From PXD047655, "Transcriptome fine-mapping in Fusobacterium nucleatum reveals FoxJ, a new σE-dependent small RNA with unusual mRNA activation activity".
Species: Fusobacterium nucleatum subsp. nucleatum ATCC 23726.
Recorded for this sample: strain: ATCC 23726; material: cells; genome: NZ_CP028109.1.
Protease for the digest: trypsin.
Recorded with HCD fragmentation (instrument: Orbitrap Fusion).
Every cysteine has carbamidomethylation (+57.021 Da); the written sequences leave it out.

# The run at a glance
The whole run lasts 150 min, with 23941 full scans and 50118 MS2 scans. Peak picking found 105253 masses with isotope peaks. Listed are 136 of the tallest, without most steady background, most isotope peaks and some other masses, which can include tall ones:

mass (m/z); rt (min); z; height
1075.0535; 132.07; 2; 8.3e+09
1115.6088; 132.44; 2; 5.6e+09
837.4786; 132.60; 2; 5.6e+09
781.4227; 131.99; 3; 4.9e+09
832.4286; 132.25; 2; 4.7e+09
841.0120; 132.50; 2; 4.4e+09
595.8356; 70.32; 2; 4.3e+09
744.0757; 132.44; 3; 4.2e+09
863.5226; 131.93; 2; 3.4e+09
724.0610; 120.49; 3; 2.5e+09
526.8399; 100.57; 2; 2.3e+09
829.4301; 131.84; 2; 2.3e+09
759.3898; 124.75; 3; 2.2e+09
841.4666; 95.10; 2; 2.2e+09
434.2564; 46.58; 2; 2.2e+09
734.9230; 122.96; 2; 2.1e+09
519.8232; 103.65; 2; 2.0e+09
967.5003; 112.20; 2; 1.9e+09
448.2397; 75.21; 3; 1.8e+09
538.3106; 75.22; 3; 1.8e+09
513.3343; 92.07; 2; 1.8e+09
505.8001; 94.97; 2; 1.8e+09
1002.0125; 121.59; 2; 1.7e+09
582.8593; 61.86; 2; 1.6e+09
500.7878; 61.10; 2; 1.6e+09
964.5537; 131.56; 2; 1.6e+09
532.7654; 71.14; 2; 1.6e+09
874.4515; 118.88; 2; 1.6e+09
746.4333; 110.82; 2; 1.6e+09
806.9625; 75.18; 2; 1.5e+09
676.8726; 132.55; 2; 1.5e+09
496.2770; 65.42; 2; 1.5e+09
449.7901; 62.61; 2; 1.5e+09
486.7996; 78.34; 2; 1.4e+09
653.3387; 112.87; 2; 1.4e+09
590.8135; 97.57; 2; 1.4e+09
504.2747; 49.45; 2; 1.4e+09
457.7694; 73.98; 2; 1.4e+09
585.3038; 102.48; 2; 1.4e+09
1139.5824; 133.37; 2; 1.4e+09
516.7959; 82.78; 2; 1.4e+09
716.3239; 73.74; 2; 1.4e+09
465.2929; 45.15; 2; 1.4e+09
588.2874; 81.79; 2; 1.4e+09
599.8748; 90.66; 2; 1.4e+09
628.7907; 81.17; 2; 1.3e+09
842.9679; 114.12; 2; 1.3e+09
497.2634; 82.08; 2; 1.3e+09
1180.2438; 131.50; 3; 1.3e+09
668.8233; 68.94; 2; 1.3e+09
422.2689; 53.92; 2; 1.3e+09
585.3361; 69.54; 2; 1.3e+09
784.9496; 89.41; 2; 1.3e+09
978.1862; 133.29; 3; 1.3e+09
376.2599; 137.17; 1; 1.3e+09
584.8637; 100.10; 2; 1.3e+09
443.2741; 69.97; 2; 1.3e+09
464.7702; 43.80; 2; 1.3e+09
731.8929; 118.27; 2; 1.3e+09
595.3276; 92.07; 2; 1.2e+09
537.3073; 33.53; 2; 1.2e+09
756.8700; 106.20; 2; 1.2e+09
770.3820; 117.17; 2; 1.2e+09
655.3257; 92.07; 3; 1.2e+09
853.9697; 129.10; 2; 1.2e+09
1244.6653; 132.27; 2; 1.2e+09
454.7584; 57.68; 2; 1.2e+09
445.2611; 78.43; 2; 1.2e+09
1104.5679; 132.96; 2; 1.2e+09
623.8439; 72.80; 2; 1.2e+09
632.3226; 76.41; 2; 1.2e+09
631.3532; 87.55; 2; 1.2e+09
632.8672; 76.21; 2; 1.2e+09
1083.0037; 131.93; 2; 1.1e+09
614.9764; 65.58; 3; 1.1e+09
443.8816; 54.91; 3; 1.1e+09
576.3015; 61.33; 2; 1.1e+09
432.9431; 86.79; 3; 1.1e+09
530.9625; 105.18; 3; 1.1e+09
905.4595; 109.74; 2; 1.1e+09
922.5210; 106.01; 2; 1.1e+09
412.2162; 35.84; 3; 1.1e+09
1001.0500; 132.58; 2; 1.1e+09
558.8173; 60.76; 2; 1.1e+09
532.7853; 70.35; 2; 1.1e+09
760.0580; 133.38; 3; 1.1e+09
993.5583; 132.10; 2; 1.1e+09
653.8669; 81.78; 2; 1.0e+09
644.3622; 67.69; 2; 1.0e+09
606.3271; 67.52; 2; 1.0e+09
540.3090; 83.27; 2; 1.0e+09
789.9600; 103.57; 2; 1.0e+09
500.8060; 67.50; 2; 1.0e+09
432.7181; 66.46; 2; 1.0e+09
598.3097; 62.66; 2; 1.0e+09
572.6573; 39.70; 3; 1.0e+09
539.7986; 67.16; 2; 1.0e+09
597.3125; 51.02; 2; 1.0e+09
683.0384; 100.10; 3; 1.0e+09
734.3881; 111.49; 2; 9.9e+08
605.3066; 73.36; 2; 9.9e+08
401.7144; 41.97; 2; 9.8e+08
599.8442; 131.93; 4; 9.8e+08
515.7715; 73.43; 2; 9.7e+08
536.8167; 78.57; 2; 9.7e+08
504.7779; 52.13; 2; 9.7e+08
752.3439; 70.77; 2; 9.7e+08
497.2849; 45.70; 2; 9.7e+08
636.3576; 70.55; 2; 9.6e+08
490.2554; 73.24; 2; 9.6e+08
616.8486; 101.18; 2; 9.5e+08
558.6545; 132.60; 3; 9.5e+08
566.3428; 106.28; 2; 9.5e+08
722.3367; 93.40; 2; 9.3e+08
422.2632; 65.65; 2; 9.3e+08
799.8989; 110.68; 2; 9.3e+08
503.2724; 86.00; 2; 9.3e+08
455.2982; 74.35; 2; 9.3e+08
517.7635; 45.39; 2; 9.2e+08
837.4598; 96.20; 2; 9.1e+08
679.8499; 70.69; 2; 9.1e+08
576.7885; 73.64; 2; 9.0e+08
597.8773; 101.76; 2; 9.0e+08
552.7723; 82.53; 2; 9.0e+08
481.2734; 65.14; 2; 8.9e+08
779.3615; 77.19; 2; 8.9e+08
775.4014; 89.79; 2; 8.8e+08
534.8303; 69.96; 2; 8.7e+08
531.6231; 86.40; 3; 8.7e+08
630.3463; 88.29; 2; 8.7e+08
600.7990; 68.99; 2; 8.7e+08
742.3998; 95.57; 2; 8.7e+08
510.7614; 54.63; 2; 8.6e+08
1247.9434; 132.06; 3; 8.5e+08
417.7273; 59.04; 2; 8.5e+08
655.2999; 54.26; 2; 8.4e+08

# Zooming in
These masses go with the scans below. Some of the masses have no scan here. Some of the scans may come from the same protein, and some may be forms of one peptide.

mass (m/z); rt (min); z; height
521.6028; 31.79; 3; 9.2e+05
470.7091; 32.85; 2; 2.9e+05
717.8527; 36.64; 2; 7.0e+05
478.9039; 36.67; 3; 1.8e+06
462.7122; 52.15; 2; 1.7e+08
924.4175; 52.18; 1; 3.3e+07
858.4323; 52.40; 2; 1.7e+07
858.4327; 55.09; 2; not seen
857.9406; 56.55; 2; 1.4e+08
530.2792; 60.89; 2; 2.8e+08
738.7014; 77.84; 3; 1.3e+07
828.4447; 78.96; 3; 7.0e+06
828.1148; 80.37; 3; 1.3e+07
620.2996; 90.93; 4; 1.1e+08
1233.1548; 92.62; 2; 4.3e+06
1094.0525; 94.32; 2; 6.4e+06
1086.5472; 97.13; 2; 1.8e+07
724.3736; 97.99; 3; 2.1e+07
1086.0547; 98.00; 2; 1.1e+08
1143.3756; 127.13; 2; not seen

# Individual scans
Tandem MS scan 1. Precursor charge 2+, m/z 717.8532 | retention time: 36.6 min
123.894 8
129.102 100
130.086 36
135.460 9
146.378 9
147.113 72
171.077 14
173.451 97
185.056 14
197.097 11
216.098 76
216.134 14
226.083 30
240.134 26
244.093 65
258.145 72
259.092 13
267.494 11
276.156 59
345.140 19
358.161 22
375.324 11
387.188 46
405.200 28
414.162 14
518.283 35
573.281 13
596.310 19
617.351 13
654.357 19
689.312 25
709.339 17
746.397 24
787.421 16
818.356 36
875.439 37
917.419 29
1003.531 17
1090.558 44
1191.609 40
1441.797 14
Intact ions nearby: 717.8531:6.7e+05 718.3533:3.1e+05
Potential peptides:
1) NETSKEEVIEEK - 99%
Explained peaks:
129.102,y1-H2O
216.098,a2
147.113,y1
258.145,y2-H2O
244.093,b2
276.156,y2
387.188,y3-H2O
1090.558,y9
1191.609,y10
875.439,y7
130.086,y1-NH3
818.356,b7
518.283,y4
226.083,b2-H2O
917.419,b8
405.200,y3
689.312,b6
746.397,y6
358.161,internal-EEV
345.140,b3
596.310,y10++
709.339,precursor-NH3++
1003.531,y8
216.134,internal-SK
414.162,b4-H2O
617.351,y5
259.092,internal-EE

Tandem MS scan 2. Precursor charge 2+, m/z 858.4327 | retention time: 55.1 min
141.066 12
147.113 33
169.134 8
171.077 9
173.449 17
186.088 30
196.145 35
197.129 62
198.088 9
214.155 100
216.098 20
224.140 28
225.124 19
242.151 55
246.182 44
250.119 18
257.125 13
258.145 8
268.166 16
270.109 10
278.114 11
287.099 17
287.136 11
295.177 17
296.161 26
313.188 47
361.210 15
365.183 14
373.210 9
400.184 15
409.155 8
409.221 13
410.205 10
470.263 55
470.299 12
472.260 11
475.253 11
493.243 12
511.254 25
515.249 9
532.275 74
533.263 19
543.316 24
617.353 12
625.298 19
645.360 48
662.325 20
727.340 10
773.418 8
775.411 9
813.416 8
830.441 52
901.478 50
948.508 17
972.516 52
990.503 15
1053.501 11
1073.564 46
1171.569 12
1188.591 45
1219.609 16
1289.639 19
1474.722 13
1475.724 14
Potential peptides:
1) QLANTN[+0.9840]TAAGQIGNDVK - 99%
Explained peaks:
214.155,a2
532.275,y5
242.151,b2
972.516,y10
830.441,y8
901.478,y9
645.360,y6
313.188,b3
1073.564,y11
1188.591,y12
246.182,y2
147.113,y1
186.088,internal-AN
224.140,b2-H2O
296.161,b3-NH3
511.254,b5-NH3
216.098,internal-NT
225.124,b2-NH3
1289.639,y13
625.298,b6-H2O
287.099,internal-GND
295.177,b3-H2O
400.184,internal-IGND
361.210,y3
1475.724,y15 isotope
409.221,b4-H2O
1474.722,y15
257.125,internal-AGQ
1171.569,y12-NH3
287.136,internal-ANT
475.253,y4
1053.501,b11-H2O
410.205,b4-NH3
198.088,internal-NT-H2O
515.249,y5-NH3
773.418,y7
813.416,y8-NH3

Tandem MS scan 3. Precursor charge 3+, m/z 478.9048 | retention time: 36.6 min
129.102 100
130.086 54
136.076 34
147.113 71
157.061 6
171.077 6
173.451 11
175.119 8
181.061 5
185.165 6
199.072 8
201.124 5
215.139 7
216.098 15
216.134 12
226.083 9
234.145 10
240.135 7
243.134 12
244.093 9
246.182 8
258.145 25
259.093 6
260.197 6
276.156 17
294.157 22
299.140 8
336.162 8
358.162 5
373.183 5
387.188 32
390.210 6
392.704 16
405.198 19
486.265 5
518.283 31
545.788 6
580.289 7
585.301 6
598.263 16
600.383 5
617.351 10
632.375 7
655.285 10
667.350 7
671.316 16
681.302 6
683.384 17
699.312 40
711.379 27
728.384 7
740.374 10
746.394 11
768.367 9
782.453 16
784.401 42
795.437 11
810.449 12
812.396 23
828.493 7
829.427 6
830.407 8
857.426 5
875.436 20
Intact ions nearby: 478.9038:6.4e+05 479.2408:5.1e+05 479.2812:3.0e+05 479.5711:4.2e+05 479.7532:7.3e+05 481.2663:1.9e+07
The same neutral mass as scan 1, at another charge and at about the same time. Recurring here: scan 1's b2, y1, y2, y3, y4, y5, y6 and y7.
Potential peptides:
1) NETSKEEVIEEK - 99%
Explained peaks:
129.102,y1-H2O
147.113,y1
130.086,y1-NH3
387.188,y3-H2O
518.283,y4
258.145,y2-H2O
875.436,y7
405.198,y3
276.156,y2
216.098,a2
746.394,y6
617.351,y5
244.093,b2
226.083,b2-H2O
728.384,y6-H2O
545.788,y9++
857.426,y7-H2O
358.162,internal-EEV
Probable second peptide in the scan: YYRDTLK (2+), giving y2 260.197, b4 598.263, y5 632.375, b5 699.312, y6 795.437, b6 812.396

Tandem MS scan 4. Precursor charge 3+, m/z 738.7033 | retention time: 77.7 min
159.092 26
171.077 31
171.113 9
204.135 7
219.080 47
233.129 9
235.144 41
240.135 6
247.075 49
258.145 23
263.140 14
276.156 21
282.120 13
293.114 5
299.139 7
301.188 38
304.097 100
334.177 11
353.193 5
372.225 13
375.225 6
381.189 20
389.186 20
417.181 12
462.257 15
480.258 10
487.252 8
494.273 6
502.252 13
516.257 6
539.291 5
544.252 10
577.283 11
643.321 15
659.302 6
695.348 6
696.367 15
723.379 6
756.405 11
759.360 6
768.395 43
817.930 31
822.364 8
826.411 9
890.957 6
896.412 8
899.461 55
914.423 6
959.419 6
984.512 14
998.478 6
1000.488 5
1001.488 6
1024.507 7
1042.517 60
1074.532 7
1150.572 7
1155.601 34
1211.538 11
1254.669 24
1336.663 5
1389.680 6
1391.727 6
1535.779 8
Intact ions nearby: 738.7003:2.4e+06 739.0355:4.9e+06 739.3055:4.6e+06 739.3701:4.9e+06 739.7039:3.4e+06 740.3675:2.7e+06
Potential peptides:
1) DMGIYVGSHVIPRPDDSVEK - 99%
Explained peaks:
304.097,b3
1042.517,y9
899.461,y16++
247.075,b2
219.080,a2
768.395,y14++
235.144,internal-YV-CO
1155.601,y10
817.930,y15++
1254.669,y11
258.145,y2-H2O
276.156,y2
381.189,internal-VGSH
389.186,a4
696.367,y12++
462.257,y4
984.512,y18++
263.140,internal-YV
282.120,internal-GSH
417.181,b4
577.283,y5
334.177,internal-GIY
171.113,internal-GI
1535.779,y14
1024.507,y9-H2O
1391.727,y12
375.225,y3

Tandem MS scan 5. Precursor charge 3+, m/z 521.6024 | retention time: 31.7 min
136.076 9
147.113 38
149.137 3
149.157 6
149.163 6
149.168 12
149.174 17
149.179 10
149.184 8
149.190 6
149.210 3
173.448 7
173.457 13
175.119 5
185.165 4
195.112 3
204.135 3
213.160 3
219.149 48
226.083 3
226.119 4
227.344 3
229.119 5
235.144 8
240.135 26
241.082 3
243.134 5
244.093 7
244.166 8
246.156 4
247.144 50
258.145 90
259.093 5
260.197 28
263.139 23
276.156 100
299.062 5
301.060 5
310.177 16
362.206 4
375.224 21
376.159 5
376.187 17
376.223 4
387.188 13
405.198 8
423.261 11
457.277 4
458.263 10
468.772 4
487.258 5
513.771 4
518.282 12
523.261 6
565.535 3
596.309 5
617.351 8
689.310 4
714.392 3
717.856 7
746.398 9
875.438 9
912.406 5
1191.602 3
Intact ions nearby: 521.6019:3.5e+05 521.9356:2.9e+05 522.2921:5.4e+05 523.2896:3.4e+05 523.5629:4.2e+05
Against scan 3, this peptide measures about 128.09 Da heavier. Shared peaks include that scan's y1, y2, y3, y4, y5, y6 and y7.
Potential peptides:
1) KNETSKEEVIEEK - 99%
Explained peaks:
276.156,y2
258.145,y2-H2O
147.113,y1
387.188,y3-H2O
518.282,y4
746.398,y6
875.438,y7
405.198,y3
617.351,y5
717.856,y12++
523.261,b9++
596.309,y10++
226.119,b2-NH3
1191.602,y10

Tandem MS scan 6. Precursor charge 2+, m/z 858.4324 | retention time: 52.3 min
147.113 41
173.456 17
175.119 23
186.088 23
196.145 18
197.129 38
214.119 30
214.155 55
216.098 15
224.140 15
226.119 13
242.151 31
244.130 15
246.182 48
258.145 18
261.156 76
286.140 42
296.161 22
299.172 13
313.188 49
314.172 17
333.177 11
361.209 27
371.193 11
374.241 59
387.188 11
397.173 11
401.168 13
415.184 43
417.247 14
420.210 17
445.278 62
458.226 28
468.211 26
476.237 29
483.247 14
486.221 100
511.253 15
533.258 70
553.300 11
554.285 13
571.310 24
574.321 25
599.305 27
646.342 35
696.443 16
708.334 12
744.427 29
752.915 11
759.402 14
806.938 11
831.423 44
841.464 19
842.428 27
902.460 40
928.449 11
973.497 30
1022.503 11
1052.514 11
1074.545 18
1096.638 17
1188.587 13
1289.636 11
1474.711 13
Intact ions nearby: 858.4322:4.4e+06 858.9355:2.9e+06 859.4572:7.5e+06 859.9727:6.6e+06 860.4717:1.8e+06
The same precursor as scan 2, but 3 min earlier. A modification may sit on another residue here, which would move the fragments between the two sites. Recurring here: scan 2's b2, b3, y1, y2, y3, y12, y13 and y15.
Potential peptides:
1) QLANTNTAAGQIGN[+0.9840]DVK - 99%
Explained peaks:
533.258,y5
214.155,a2
313.188,b3
246.182,y2
831.423,y8
286.140,internal-IGN[+0.9840]
147.113,y1
902.460,y9
646.342,y6
242.151,b2
973.497,y10
476.237,y4
458.226,y4-H2O
361.209,y3
296.161,b3-NH3
1074.545,y11
511.253,b5-NH3
244.130,internal-TAA
224.140,b2-H2O
1188.587,y12
299.172,internal-LAN
401.168,internal-IGN[+0.9840]D
1474.711,y15
226.119,internal-TAA-H2O
1289.636,y13
1052.514,b11-H2O

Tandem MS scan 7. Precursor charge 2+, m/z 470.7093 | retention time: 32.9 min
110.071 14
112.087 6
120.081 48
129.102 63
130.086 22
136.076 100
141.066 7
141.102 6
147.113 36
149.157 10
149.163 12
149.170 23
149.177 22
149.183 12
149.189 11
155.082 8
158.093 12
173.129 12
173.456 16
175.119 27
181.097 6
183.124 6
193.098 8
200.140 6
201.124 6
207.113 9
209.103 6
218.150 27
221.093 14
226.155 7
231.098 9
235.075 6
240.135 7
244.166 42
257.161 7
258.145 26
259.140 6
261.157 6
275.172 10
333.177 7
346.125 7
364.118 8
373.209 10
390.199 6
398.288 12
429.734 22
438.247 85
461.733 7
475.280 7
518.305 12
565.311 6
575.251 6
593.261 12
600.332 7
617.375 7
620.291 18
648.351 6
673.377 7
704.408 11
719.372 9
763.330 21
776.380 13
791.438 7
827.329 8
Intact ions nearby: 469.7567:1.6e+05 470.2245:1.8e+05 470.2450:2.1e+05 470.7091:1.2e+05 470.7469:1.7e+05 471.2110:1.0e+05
Potential peptides:
1) ISM[+15.9949]EMDAK - 90%
Explained peaks:
129.102,y1-H2O
147.113,y1
218.150,y2
130.086,y1-NH3
763.330,y7-CH4SO
173.129,a2
593.261,y5
827.329,y7
333.177,y3
201.124,b2
200.140,y2-H2O
575.251,y5-H2O

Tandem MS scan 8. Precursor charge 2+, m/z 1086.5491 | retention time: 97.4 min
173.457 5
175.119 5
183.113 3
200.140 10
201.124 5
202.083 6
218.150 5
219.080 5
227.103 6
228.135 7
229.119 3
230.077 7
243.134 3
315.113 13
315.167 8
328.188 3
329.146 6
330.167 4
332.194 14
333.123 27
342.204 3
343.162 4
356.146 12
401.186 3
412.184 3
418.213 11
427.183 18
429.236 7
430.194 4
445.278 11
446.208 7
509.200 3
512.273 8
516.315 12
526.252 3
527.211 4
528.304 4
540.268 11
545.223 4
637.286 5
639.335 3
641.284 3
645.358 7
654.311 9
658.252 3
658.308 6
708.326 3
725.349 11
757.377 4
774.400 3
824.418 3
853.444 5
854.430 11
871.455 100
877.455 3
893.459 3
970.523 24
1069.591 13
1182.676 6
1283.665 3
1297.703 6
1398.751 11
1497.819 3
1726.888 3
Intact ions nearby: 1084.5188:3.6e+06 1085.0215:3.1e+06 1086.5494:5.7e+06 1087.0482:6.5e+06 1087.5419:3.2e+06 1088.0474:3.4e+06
Potential peptides:
1) MSNIN[+0.9840]NVTDIVVPEEALNAK - 50%
2) MSNINN[+0.9840]VTDIVVPEEALNAK - 45%
Localization is not certain.
Explained peaks (best match):
871.455,y8
333.123,b3
970.523,y9
427.183,internal-PEEA
332.194,y3
315.113,b3-H2O
1069.591,y10
516.315,y5
356.146,internal-PEE
418.213,a4
540.268,internal-PEEAL
1398.751,y13
445.278,y4
854.430,y8-NH3
200.140,y2-H2O
654.311,internal-PEEALN
315.167,y3-NH3
230.077,internal-N[+0.9840]N
645.358,y6
429.236,internal-VTDI
446.208,b4
228.135,internal-NI
329.146,internal-N[+0.9840]NV
1182.676,y11
202.083,internal-SN
227.103,internal-PE
1297.703,y12
201.124,y2-NH3
219.080,b2
853.444,y8-H2O
218.150,y2
330.167,internal-TDI
343.162,internal-NIN[+0.9840]
430.194,internal-SNIN[+0.9840]
757.377,y7-NH3
658.252,b6-NH3
328.188,internal-DIV
1497.819,y14
1726.888,y16
774.400,y7
229.119,internal-IN[+0.9840]

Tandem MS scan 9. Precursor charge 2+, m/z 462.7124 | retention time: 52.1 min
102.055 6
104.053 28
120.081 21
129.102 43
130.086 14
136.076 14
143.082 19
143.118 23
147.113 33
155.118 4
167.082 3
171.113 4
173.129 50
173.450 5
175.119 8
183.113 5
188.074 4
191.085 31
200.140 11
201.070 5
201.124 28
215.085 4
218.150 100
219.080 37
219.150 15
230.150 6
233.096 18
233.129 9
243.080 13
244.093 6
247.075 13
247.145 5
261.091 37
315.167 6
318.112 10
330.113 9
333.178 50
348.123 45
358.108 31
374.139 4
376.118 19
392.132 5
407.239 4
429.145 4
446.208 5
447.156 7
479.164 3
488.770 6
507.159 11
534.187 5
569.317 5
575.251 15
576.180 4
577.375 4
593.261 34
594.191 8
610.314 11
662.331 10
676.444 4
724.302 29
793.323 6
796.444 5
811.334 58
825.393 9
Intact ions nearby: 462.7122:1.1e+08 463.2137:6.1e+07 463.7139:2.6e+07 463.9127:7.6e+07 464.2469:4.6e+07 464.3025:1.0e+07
Relative to scan 7, this peptide measures about 15.99 Da lighter. Recurring here: scan 7's b2, y1, y2, y3 and y5. Moved by the same mass: that scan's y7 to 811.334.
Potential peptides:
1) ISMEMDAK - 99%
Explained peaks:
218.150,y2
811.334,y7
333.178,y3
173.129,a2
348.123,internal-SME
129.102,y1-H2O
261.091,internal-ME
219.080,internal-SM
593.261,y5
147.113,y1
191.085,internal-SM-CO
358.108,internal-EMD-H2O
724.302,y6
201.124,b2
104.053,M immonium
376.118,internal-EMD
233.096,internal-ME-CO
575.251,y5-H2O
130.086,y1-NH3
247.075,internal-MD
243.080,internal-ME-H2O
200.140,y2-H2O
507.159,internal-MEMD
318.112,internal-MDA
330.113,internal-SME-H2O
447.156,internal-EMDA
793.323,y7-H2O
315.167,y3-H2O
102.055,E immonium
183.113,b2-H2O
446.208,y4-H2O
392.132,internal-MEM
201.070,internal-SM-H2O
479.164,internal-SMEM

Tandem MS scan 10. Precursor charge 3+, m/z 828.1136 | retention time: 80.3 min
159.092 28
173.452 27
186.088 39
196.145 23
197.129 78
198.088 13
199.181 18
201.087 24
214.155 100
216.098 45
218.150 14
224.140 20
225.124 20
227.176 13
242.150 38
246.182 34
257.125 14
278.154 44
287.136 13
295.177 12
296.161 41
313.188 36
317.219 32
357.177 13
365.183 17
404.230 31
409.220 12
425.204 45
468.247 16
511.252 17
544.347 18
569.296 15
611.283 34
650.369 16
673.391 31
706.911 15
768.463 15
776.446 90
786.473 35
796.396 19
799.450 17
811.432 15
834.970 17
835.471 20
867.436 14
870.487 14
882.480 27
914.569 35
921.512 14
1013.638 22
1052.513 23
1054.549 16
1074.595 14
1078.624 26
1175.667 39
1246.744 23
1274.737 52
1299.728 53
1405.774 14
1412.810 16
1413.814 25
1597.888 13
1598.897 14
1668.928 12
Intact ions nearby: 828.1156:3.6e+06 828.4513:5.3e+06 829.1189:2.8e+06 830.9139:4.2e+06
Compared with scan 2, the neutral mass is about 766.47 Da heavier. The peaks in common include that scan's b2, b3 and y2.
Potential peptides:
1) QLANTNTAAGQIGNDVKIENIAVK - 99%
Explained peaks:
214.155,a2
1299.728,y12
216.098,internal-NT
296.161,b3-NH3
186.088,internal-AN
242.150,b2
313.188,b3
786.473,y7
914.569,y8
246.182,y2
317.219,y3
673.391,y6
1413.814,y13 isotope
1052.513,b11-H2O
1013.638,y9
225.124,b2-NH3
835.471,y16++ isotope
224.140,b2-H2O
796.396,b8-H2O
544.347,y5
511.252,b5-NH3
799.450,y15++
834.970,y16++
650.369,y12++
1412.810,y13
706.911,y13++
768.463,y7-H2O
870.487,y17++
1598.897,y15 isotope
257.125,internal-AGQ
867.436,b9-H2O
198.088,internal-NT-H2O
287.136,internal-ANT
357.177,internal-IEN
1597.888,y15
1668.928,y16
409.220,b4-H2O
295.177,b3-H2O

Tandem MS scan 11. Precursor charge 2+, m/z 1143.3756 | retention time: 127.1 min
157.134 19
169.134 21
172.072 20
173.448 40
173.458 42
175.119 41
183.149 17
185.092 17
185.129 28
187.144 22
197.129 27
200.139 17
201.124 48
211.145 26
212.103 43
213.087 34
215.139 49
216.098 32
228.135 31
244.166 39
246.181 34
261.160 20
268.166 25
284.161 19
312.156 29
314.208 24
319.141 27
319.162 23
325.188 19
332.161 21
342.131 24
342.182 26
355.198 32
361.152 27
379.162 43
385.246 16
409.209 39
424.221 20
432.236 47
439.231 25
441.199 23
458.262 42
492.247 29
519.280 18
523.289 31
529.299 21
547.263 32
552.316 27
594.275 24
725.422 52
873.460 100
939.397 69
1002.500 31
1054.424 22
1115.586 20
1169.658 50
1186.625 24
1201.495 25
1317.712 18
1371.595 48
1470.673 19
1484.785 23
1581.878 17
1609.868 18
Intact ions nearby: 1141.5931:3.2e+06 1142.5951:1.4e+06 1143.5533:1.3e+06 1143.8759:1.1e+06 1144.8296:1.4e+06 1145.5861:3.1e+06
Potential peptides: unassigned

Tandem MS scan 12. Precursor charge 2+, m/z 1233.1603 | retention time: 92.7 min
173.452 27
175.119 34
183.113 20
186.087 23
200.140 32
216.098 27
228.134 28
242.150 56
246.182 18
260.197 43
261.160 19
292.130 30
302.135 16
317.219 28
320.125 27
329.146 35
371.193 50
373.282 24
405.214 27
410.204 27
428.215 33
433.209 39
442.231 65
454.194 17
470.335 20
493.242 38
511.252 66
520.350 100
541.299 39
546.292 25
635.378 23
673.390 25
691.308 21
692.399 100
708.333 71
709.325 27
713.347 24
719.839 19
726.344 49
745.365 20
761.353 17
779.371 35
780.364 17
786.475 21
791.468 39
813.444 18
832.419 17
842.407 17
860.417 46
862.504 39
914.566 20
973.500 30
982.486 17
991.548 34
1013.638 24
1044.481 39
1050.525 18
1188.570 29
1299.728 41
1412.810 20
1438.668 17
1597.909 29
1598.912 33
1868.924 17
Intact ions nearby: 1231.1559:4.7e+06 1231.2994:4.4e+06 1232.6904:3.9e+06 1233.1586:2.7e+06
Compared with scan 10, the neutral mass is about 17.01 Da lighter. The peaks in common include that scan's y3, y6, y7, y8, y9, y12, y13 and y15.
Potential peptides:
1) [-17.0265]-QLANTNTAAGQIGNDVKIENIAVK - 99%
Explained peaks:
708.333,b7-H2O
511.252,b5
726.344,b7
1299.728,y12
493.242,b5-H2O
329.146,internal-NDV
779.371,b8-H2O
1598.912,y15 isotope
428.215,internal-ENIA
1597.909,y15
317.219,y3
410.204,b4
673.390,y6
1013.638,y9
786.475,y7
914.566,y8
1412.810,y13
246.182,y2

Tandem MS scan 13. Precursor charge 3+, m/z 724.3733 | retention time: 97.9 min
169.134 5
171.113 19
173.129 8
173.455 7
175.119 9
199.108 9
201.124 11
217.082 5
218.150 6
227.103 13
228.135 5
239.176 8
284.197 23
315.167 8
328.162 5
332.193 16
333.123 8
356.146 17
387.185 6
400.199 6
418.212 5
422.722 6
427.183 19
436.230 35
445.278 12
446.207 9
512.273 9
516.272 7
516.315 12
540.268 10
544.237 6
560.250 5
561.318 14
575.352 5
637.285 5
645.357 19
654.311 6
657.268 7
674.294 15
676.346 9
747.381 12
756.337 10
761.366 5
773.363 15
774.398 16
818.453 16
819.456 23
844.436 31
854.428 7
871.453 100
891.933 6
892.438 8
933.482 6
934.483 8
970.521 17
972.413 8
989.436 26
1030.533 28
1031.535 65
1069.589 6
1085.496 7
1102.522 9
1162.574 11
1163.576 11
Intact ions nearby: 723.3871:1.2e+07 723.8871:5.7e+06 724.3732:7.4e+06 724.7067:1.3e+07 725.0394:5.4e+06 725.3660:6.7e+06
Potential peptides:
1) MSNINNVTDIVVPEEALNAK - 99%
Explained peaks:
871.453,y8
436.230,y8++
989.436,b9
645.357,y6
427.183,internal-PEEA
970.521,y9
356.146,internal-PEE
774.398,y7
332.193,y3
674.294,b6
773.363,b7
227.103,internal-PE
516.315,y5
445.278,y4
201.124,y2-NH3
540.268,internal-PEEAL
756.337,b7-NH3
199.108,internal-PE-CO
446.207,b4
1102.522,b10
315.167,y3-NH3
333.123,b3
972.413,b9-NH3
657.268,b6-NH3
854.428,y8-NH3
1085.496,b10-NH3
654.311,internal-PEEALN
1069.589,y10
218.150,y2
217.082,internal-TD
560.250,b5
328.162,internal-NNV
228.135,internal-NI
418.212,a4
Probable second peptide in the scan: VAIMPDGWTVVTR (2+), giving b2 171.113, y1 175.119, b3 284.197, y5 575.352, y7 818.453, y8 933.482, y9 1030.533

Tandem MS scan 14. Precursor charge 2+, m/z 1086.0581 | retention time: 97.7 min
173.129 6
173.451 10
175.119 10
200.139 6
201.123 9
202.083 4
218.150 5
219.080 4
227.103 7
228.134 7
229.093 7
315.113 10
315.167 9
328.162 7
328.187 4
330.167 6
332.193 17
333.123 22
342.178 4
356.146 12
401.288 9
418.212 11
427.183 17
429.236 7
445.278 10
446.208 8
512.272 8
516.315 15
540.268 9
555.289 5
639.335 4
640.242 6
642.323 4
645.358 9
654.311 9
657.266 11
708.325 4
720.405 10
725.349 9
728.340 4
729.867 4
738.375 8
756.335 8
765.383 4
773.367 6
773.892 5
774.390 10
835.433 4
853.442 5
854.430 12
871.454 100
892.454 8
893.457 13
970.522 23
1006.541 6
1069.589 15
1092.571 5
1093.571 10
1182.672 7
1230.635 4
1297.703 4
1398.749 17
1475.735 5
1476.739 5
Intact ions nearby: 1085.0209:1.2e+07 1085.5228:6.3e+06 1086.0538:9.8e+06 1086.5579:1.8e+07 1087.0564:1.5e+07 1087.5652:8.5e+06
The same neutral mass as scan 13, in a different charge state and at about the same time. Shared peaks include scan 13's y2, y3, y4, y5, y6, y8, y9 and y10.
Potential peptides:
1) MSNINNVTDIVVPEEALNAK - 99%
Explained peaks:
871.454,y8
970.522,y9
333.123,b3
427.183,internal-PEEA
332.193,y3
1398.749,y13
516.315,y5
1069.589,y10
854.430,y8-NH3
356.146,internal-PEE
657.266,b6-NH3
418.212,a4
315.113,b3-H2O
445.278,y4
645.358,y6
540.268,internal-PEEAL
201.123,y2-NH3
315.167,y3-NH3
654.311,internal-PEEALN
756.335,b7-NH3
446.208,b4
228.134,internal-NI
227.103,internal-PE
328.162,internal-NNV
429.236,internal-VTDI
229.093,internal-NN
1182.672,y11
200.139,y2-H2O
773.367,b7
330.167,internal-TDI
218.150,y2
853.442,y8-H2O
219.080,b2
202.083,internal-SN
328.187,internal-DIV
342.178,internal-NIN
1297.703,y12

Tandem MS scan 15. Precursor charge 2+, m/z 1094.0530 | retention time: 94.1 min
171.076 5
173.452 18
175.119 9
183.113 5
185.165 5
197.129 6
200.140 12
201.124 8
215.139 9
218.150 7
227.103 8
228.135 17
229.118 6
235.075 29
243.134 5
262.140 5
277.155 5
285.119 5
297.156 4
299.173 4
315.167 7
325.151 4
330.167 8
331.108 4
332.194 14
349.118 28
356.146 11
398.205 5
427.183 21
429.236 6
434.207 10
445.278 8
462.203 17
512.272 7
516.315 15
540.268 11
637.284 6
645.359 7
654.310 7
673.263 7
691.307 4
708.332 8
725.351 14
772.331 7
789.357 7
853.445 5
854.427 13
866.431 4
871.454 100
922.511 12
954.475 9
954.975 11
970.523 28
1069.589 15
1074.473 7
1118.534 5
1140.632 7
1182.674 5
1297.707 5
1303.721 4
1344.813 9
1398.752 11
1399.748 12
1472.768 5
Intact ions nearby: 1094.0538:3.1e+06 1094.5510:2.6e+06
Compared with scan 14, this peptide measures about 15.99 Da heavier. Shared peaks include scan 14's y5, y6, y8, y9, y10, y11, y12 and y13. Shifted by that mass: that scan's b2 to 235.075, b3 to 349.118, b4 to 462.203, b7 to 789.357.
Potential peptides:
1) M[+15.9949]SNINNVTDIVVPEEALNAK - 99%
Explained peaks:
871.454,y8
235.075,b2
970.523,y9
349.118,b3
427.183,internal-PEEA
228.135,internal-NI
462.203,b4
516.315,y5
1069.589,y10
332.194,y3
854.427,y8-NH3
200.140,y2-H2O
1399.748,y13 isotope
356.146,internal-PEE
1398.752,y13
540.268,internal-PEEAL
434.207,a4
227.103,internal-PE
445.278,y4
330.167,internal-TDI
201.124,y2-NH3
315.167,y3-NH3
645.359,y6
654.310,internal-PEEALN
673.263,b6-NH3
789.357,b7
218.150,y2
772.331,b7-NH3
197.129,internal-VP
429.236,internal-VTDI
229.118,internal-DI
398.205,b4-CH4SO
1182.674,y11
171.076,b2-CH4SO
853.445,y8-H2O
285.119,b3-CH4SO
1297.707,y12
299.173,internal-ALN
331.108,b3-H2O

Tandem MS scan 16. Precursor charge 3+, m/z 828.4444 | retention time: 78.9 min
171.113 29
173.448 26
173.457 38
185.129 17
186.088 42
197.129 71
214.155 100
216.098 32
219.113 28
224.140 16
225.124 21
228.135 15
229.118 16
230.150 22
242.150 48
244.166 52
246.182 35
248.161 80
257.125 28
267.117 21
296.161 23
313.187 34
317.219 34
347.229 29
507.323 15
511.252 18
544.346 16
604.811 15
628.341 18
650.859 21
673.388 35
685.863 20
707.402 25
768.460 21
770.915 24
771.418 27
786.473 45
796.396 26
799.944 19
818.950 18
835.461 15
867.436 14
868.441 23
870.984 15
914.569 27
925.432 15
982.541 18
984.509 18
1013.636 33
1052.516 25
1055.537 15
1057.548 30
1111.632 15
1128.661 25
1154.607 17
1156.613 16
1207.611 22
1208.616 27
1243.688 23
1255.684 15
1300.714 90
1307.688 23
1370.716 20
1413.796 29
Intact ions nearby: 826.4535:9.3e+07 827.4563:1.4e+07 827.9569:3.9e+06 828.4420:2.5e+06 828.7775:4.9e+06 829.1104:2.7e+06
Relative to scan 10, the neutral mass is about 0.99 Da heavier. Recurring here: scan 10's b3, y2, y3, y5, y6, y7, y8 and y9. Moved by the same mass, divided by the ion's charge: scan 10's y12 to 1300.714, y12++ to 650.859, y13 to 1413.796, y13++ to 707.402, y15++ to 799.944.
Potential peptides:
1) QLANTNTAAGQIGN[+0.9840]DVKIENIAVK - 99%
Explained peaks:
214.155,a2
1300.714,y12
242.150,b2
786.473,y7
186.088,internal-AN
673.388,y6
246.182,y2
317.219,y3
313.187,b3
1013.636,y9
216.098,internal-NT
1413.796,y13
171.113,internal-IG
257.125,internal-AGQ
914.569,y8
796.396,b8-H2O
1128.661,y10
1052.516,b11-H2O
707.402,y13++
296.161,b3-NH3
1243.688,y11
768.460,y7-H2O
650.859,y12++
225.124,b2-NH3
799.944,y15++
511.252,b5-NH3
185.129,internal-LA
224.140,b2-H2O
544.346,y5
925.432,b10-NH3
228.135,internal-NI
507.323,y9++
835.461,y16++
870.984,y17++
1111.632,y10-NH3
867.436,b9-H2O

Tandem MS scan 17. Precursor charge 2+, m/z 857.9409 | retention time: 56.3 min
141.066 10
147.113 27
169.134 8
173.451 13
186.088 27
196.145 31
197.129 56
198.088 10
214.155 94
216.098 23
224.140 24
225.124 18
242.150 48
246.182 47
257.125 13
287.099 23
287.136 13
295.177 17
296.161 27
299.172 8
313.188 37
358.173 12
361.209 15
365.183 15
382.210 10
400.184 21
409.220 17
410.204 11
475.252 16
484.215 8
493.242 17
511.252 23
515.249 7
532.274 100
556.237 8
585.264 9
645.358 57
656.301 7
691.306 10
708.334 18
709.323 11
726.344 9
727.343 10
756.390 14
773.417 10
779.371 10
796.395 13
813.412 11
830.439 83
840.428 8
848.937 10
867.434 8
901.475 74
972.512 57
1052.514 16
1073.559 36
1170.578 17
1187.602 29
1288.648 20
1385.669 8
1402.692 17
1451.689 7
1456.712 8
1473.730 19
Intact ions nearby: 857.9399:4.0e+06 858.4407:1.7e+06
Compared with scan 6, this peptide measures about 0.98 Da lighter. Recurring here: that scan's b2, b3, y1, y2 and y3. Shifted by that mass: that scan's y4 to 475.252, y5 to 532.274, y6 to 645.358, y8 to 830.439, y9 to 901.475.
Potential peptides:
1) QLANTNTAAGQIGNDVK - 99%
Explained peaks:
532.274,y5
214.155,a2
830.439,y8
901.475,y9
645.358,y6
972.512,y10
242.150,b2
246.182,y2
313.188,b3
1073.559,y11
1187.602,y12
186.088,internal-AN
147.113,y1
296.161,b3-NH3
224.140,b2-H2O
287.099,internal-GND
216.098,internal-NT
511.252,b5-NH3
400.184,internal-IGND
1288.648,y13
1473.730,y15
225.124,b2-NH3
295.177,b3-H2O
1402.692,y14
409.220,b4-H2O
1170.578,y12-NH3
475.252,y4
1052.514,b11-H2O
361.209,y3
756.390,y7-NH3
287.136,internal-ANT
257.125,internal-AGQ
796.395,b8-H2O
358.173,internal-NTAA
410.204,b4-NH3
813.412,y8-NH3
198.088,internal-NT-H2O
773.417,y7
848.937,precursor-H2O++
726.344,b7-NH3
867.434,b9-H2O
1385.669,y14-NH3
1456.712,y15-NH3
299.172,internal-LAN
1451.689,b15-H2O
515.249,y5-NH3

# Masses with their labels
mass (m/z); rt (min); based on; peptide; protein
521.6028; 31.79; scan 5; KNETSKEEVIEEK; pduA
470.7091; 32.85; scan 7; ISM[+15.9949]EMDAK; Lipoprotein (D5RCF3)
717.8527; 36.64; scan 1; NETSKEEVIEEK; pduA
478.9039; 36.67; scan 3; NETSKEEVIEEK; pduA
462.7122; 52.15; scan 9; ISMEMDAK; Lipoprotein (D5RCF3)
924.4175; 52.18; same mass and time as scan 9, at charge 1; ISMEMDAK; Lipoprotein (D5RCF3)
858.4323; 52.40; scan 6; QLANTNTAAGQIGN[+0.9840]DVK; Lipoprotein (D5RCF3)
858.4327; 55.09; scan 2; QLANTN[+0.9840]TAAGQIGNDVK; Lipoprotein (D5RCF3)
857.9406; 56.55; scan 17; QLANTNTAAGQIGNDVK; Lipoprotein (D5RCF3)
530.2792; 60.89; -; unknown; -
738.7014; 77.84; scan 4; DMGIYVGSHVIPRPDDSVEK; pduA
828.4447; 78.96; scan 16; QLANTNTAAGQIGN[+0.9840]DVKIENIAVK; Lipoprotein (D5RCF3)
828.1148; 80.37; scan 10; QLANTNTAAGQIGNDVKIENIAVK; Lipoprotein (D5RCF3)
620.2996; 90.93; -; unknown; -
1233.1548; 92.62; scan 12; [-17.0265]-QLANTNTAAGQIGNDVKIENIAVK; Lipoprotein (D5RCF3)
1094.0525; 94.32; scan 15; M[+15.9949]SNINNVTDIVVPEEALNAK; Lipoprotein (D5RCF3)
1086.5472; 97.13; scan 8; MSNIN[+0.9840]NVTDIVVPEEALNAK (site uncertain); Lipoprotein (D5RCF3)
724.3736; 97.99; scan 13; MSNINNVTDIVVPEEALNAK; Lipoprotein (D5RCF3)
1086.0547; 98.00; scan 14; MSNINNVTDIVVPEEALNAK; Lipoprotein (D5RCF3)
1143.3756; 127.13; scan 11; unknown; -

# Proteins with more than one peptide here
- Scans 1, 3, 4 and 5: 3 peptides of BMC domain protein (pduA, D5RF35). These scans cover residues 65-84 and 89-101 of its 135 residues.
- Scans 2, 6, 7, 8, 9, 10, 12, 13, 14, 15, 16 and 17: 4 peptides of Lipoprotein (HMPREF0397_0888, D5RCF3). These scans cover residues 175-198 and 224-251 of its 256 residues.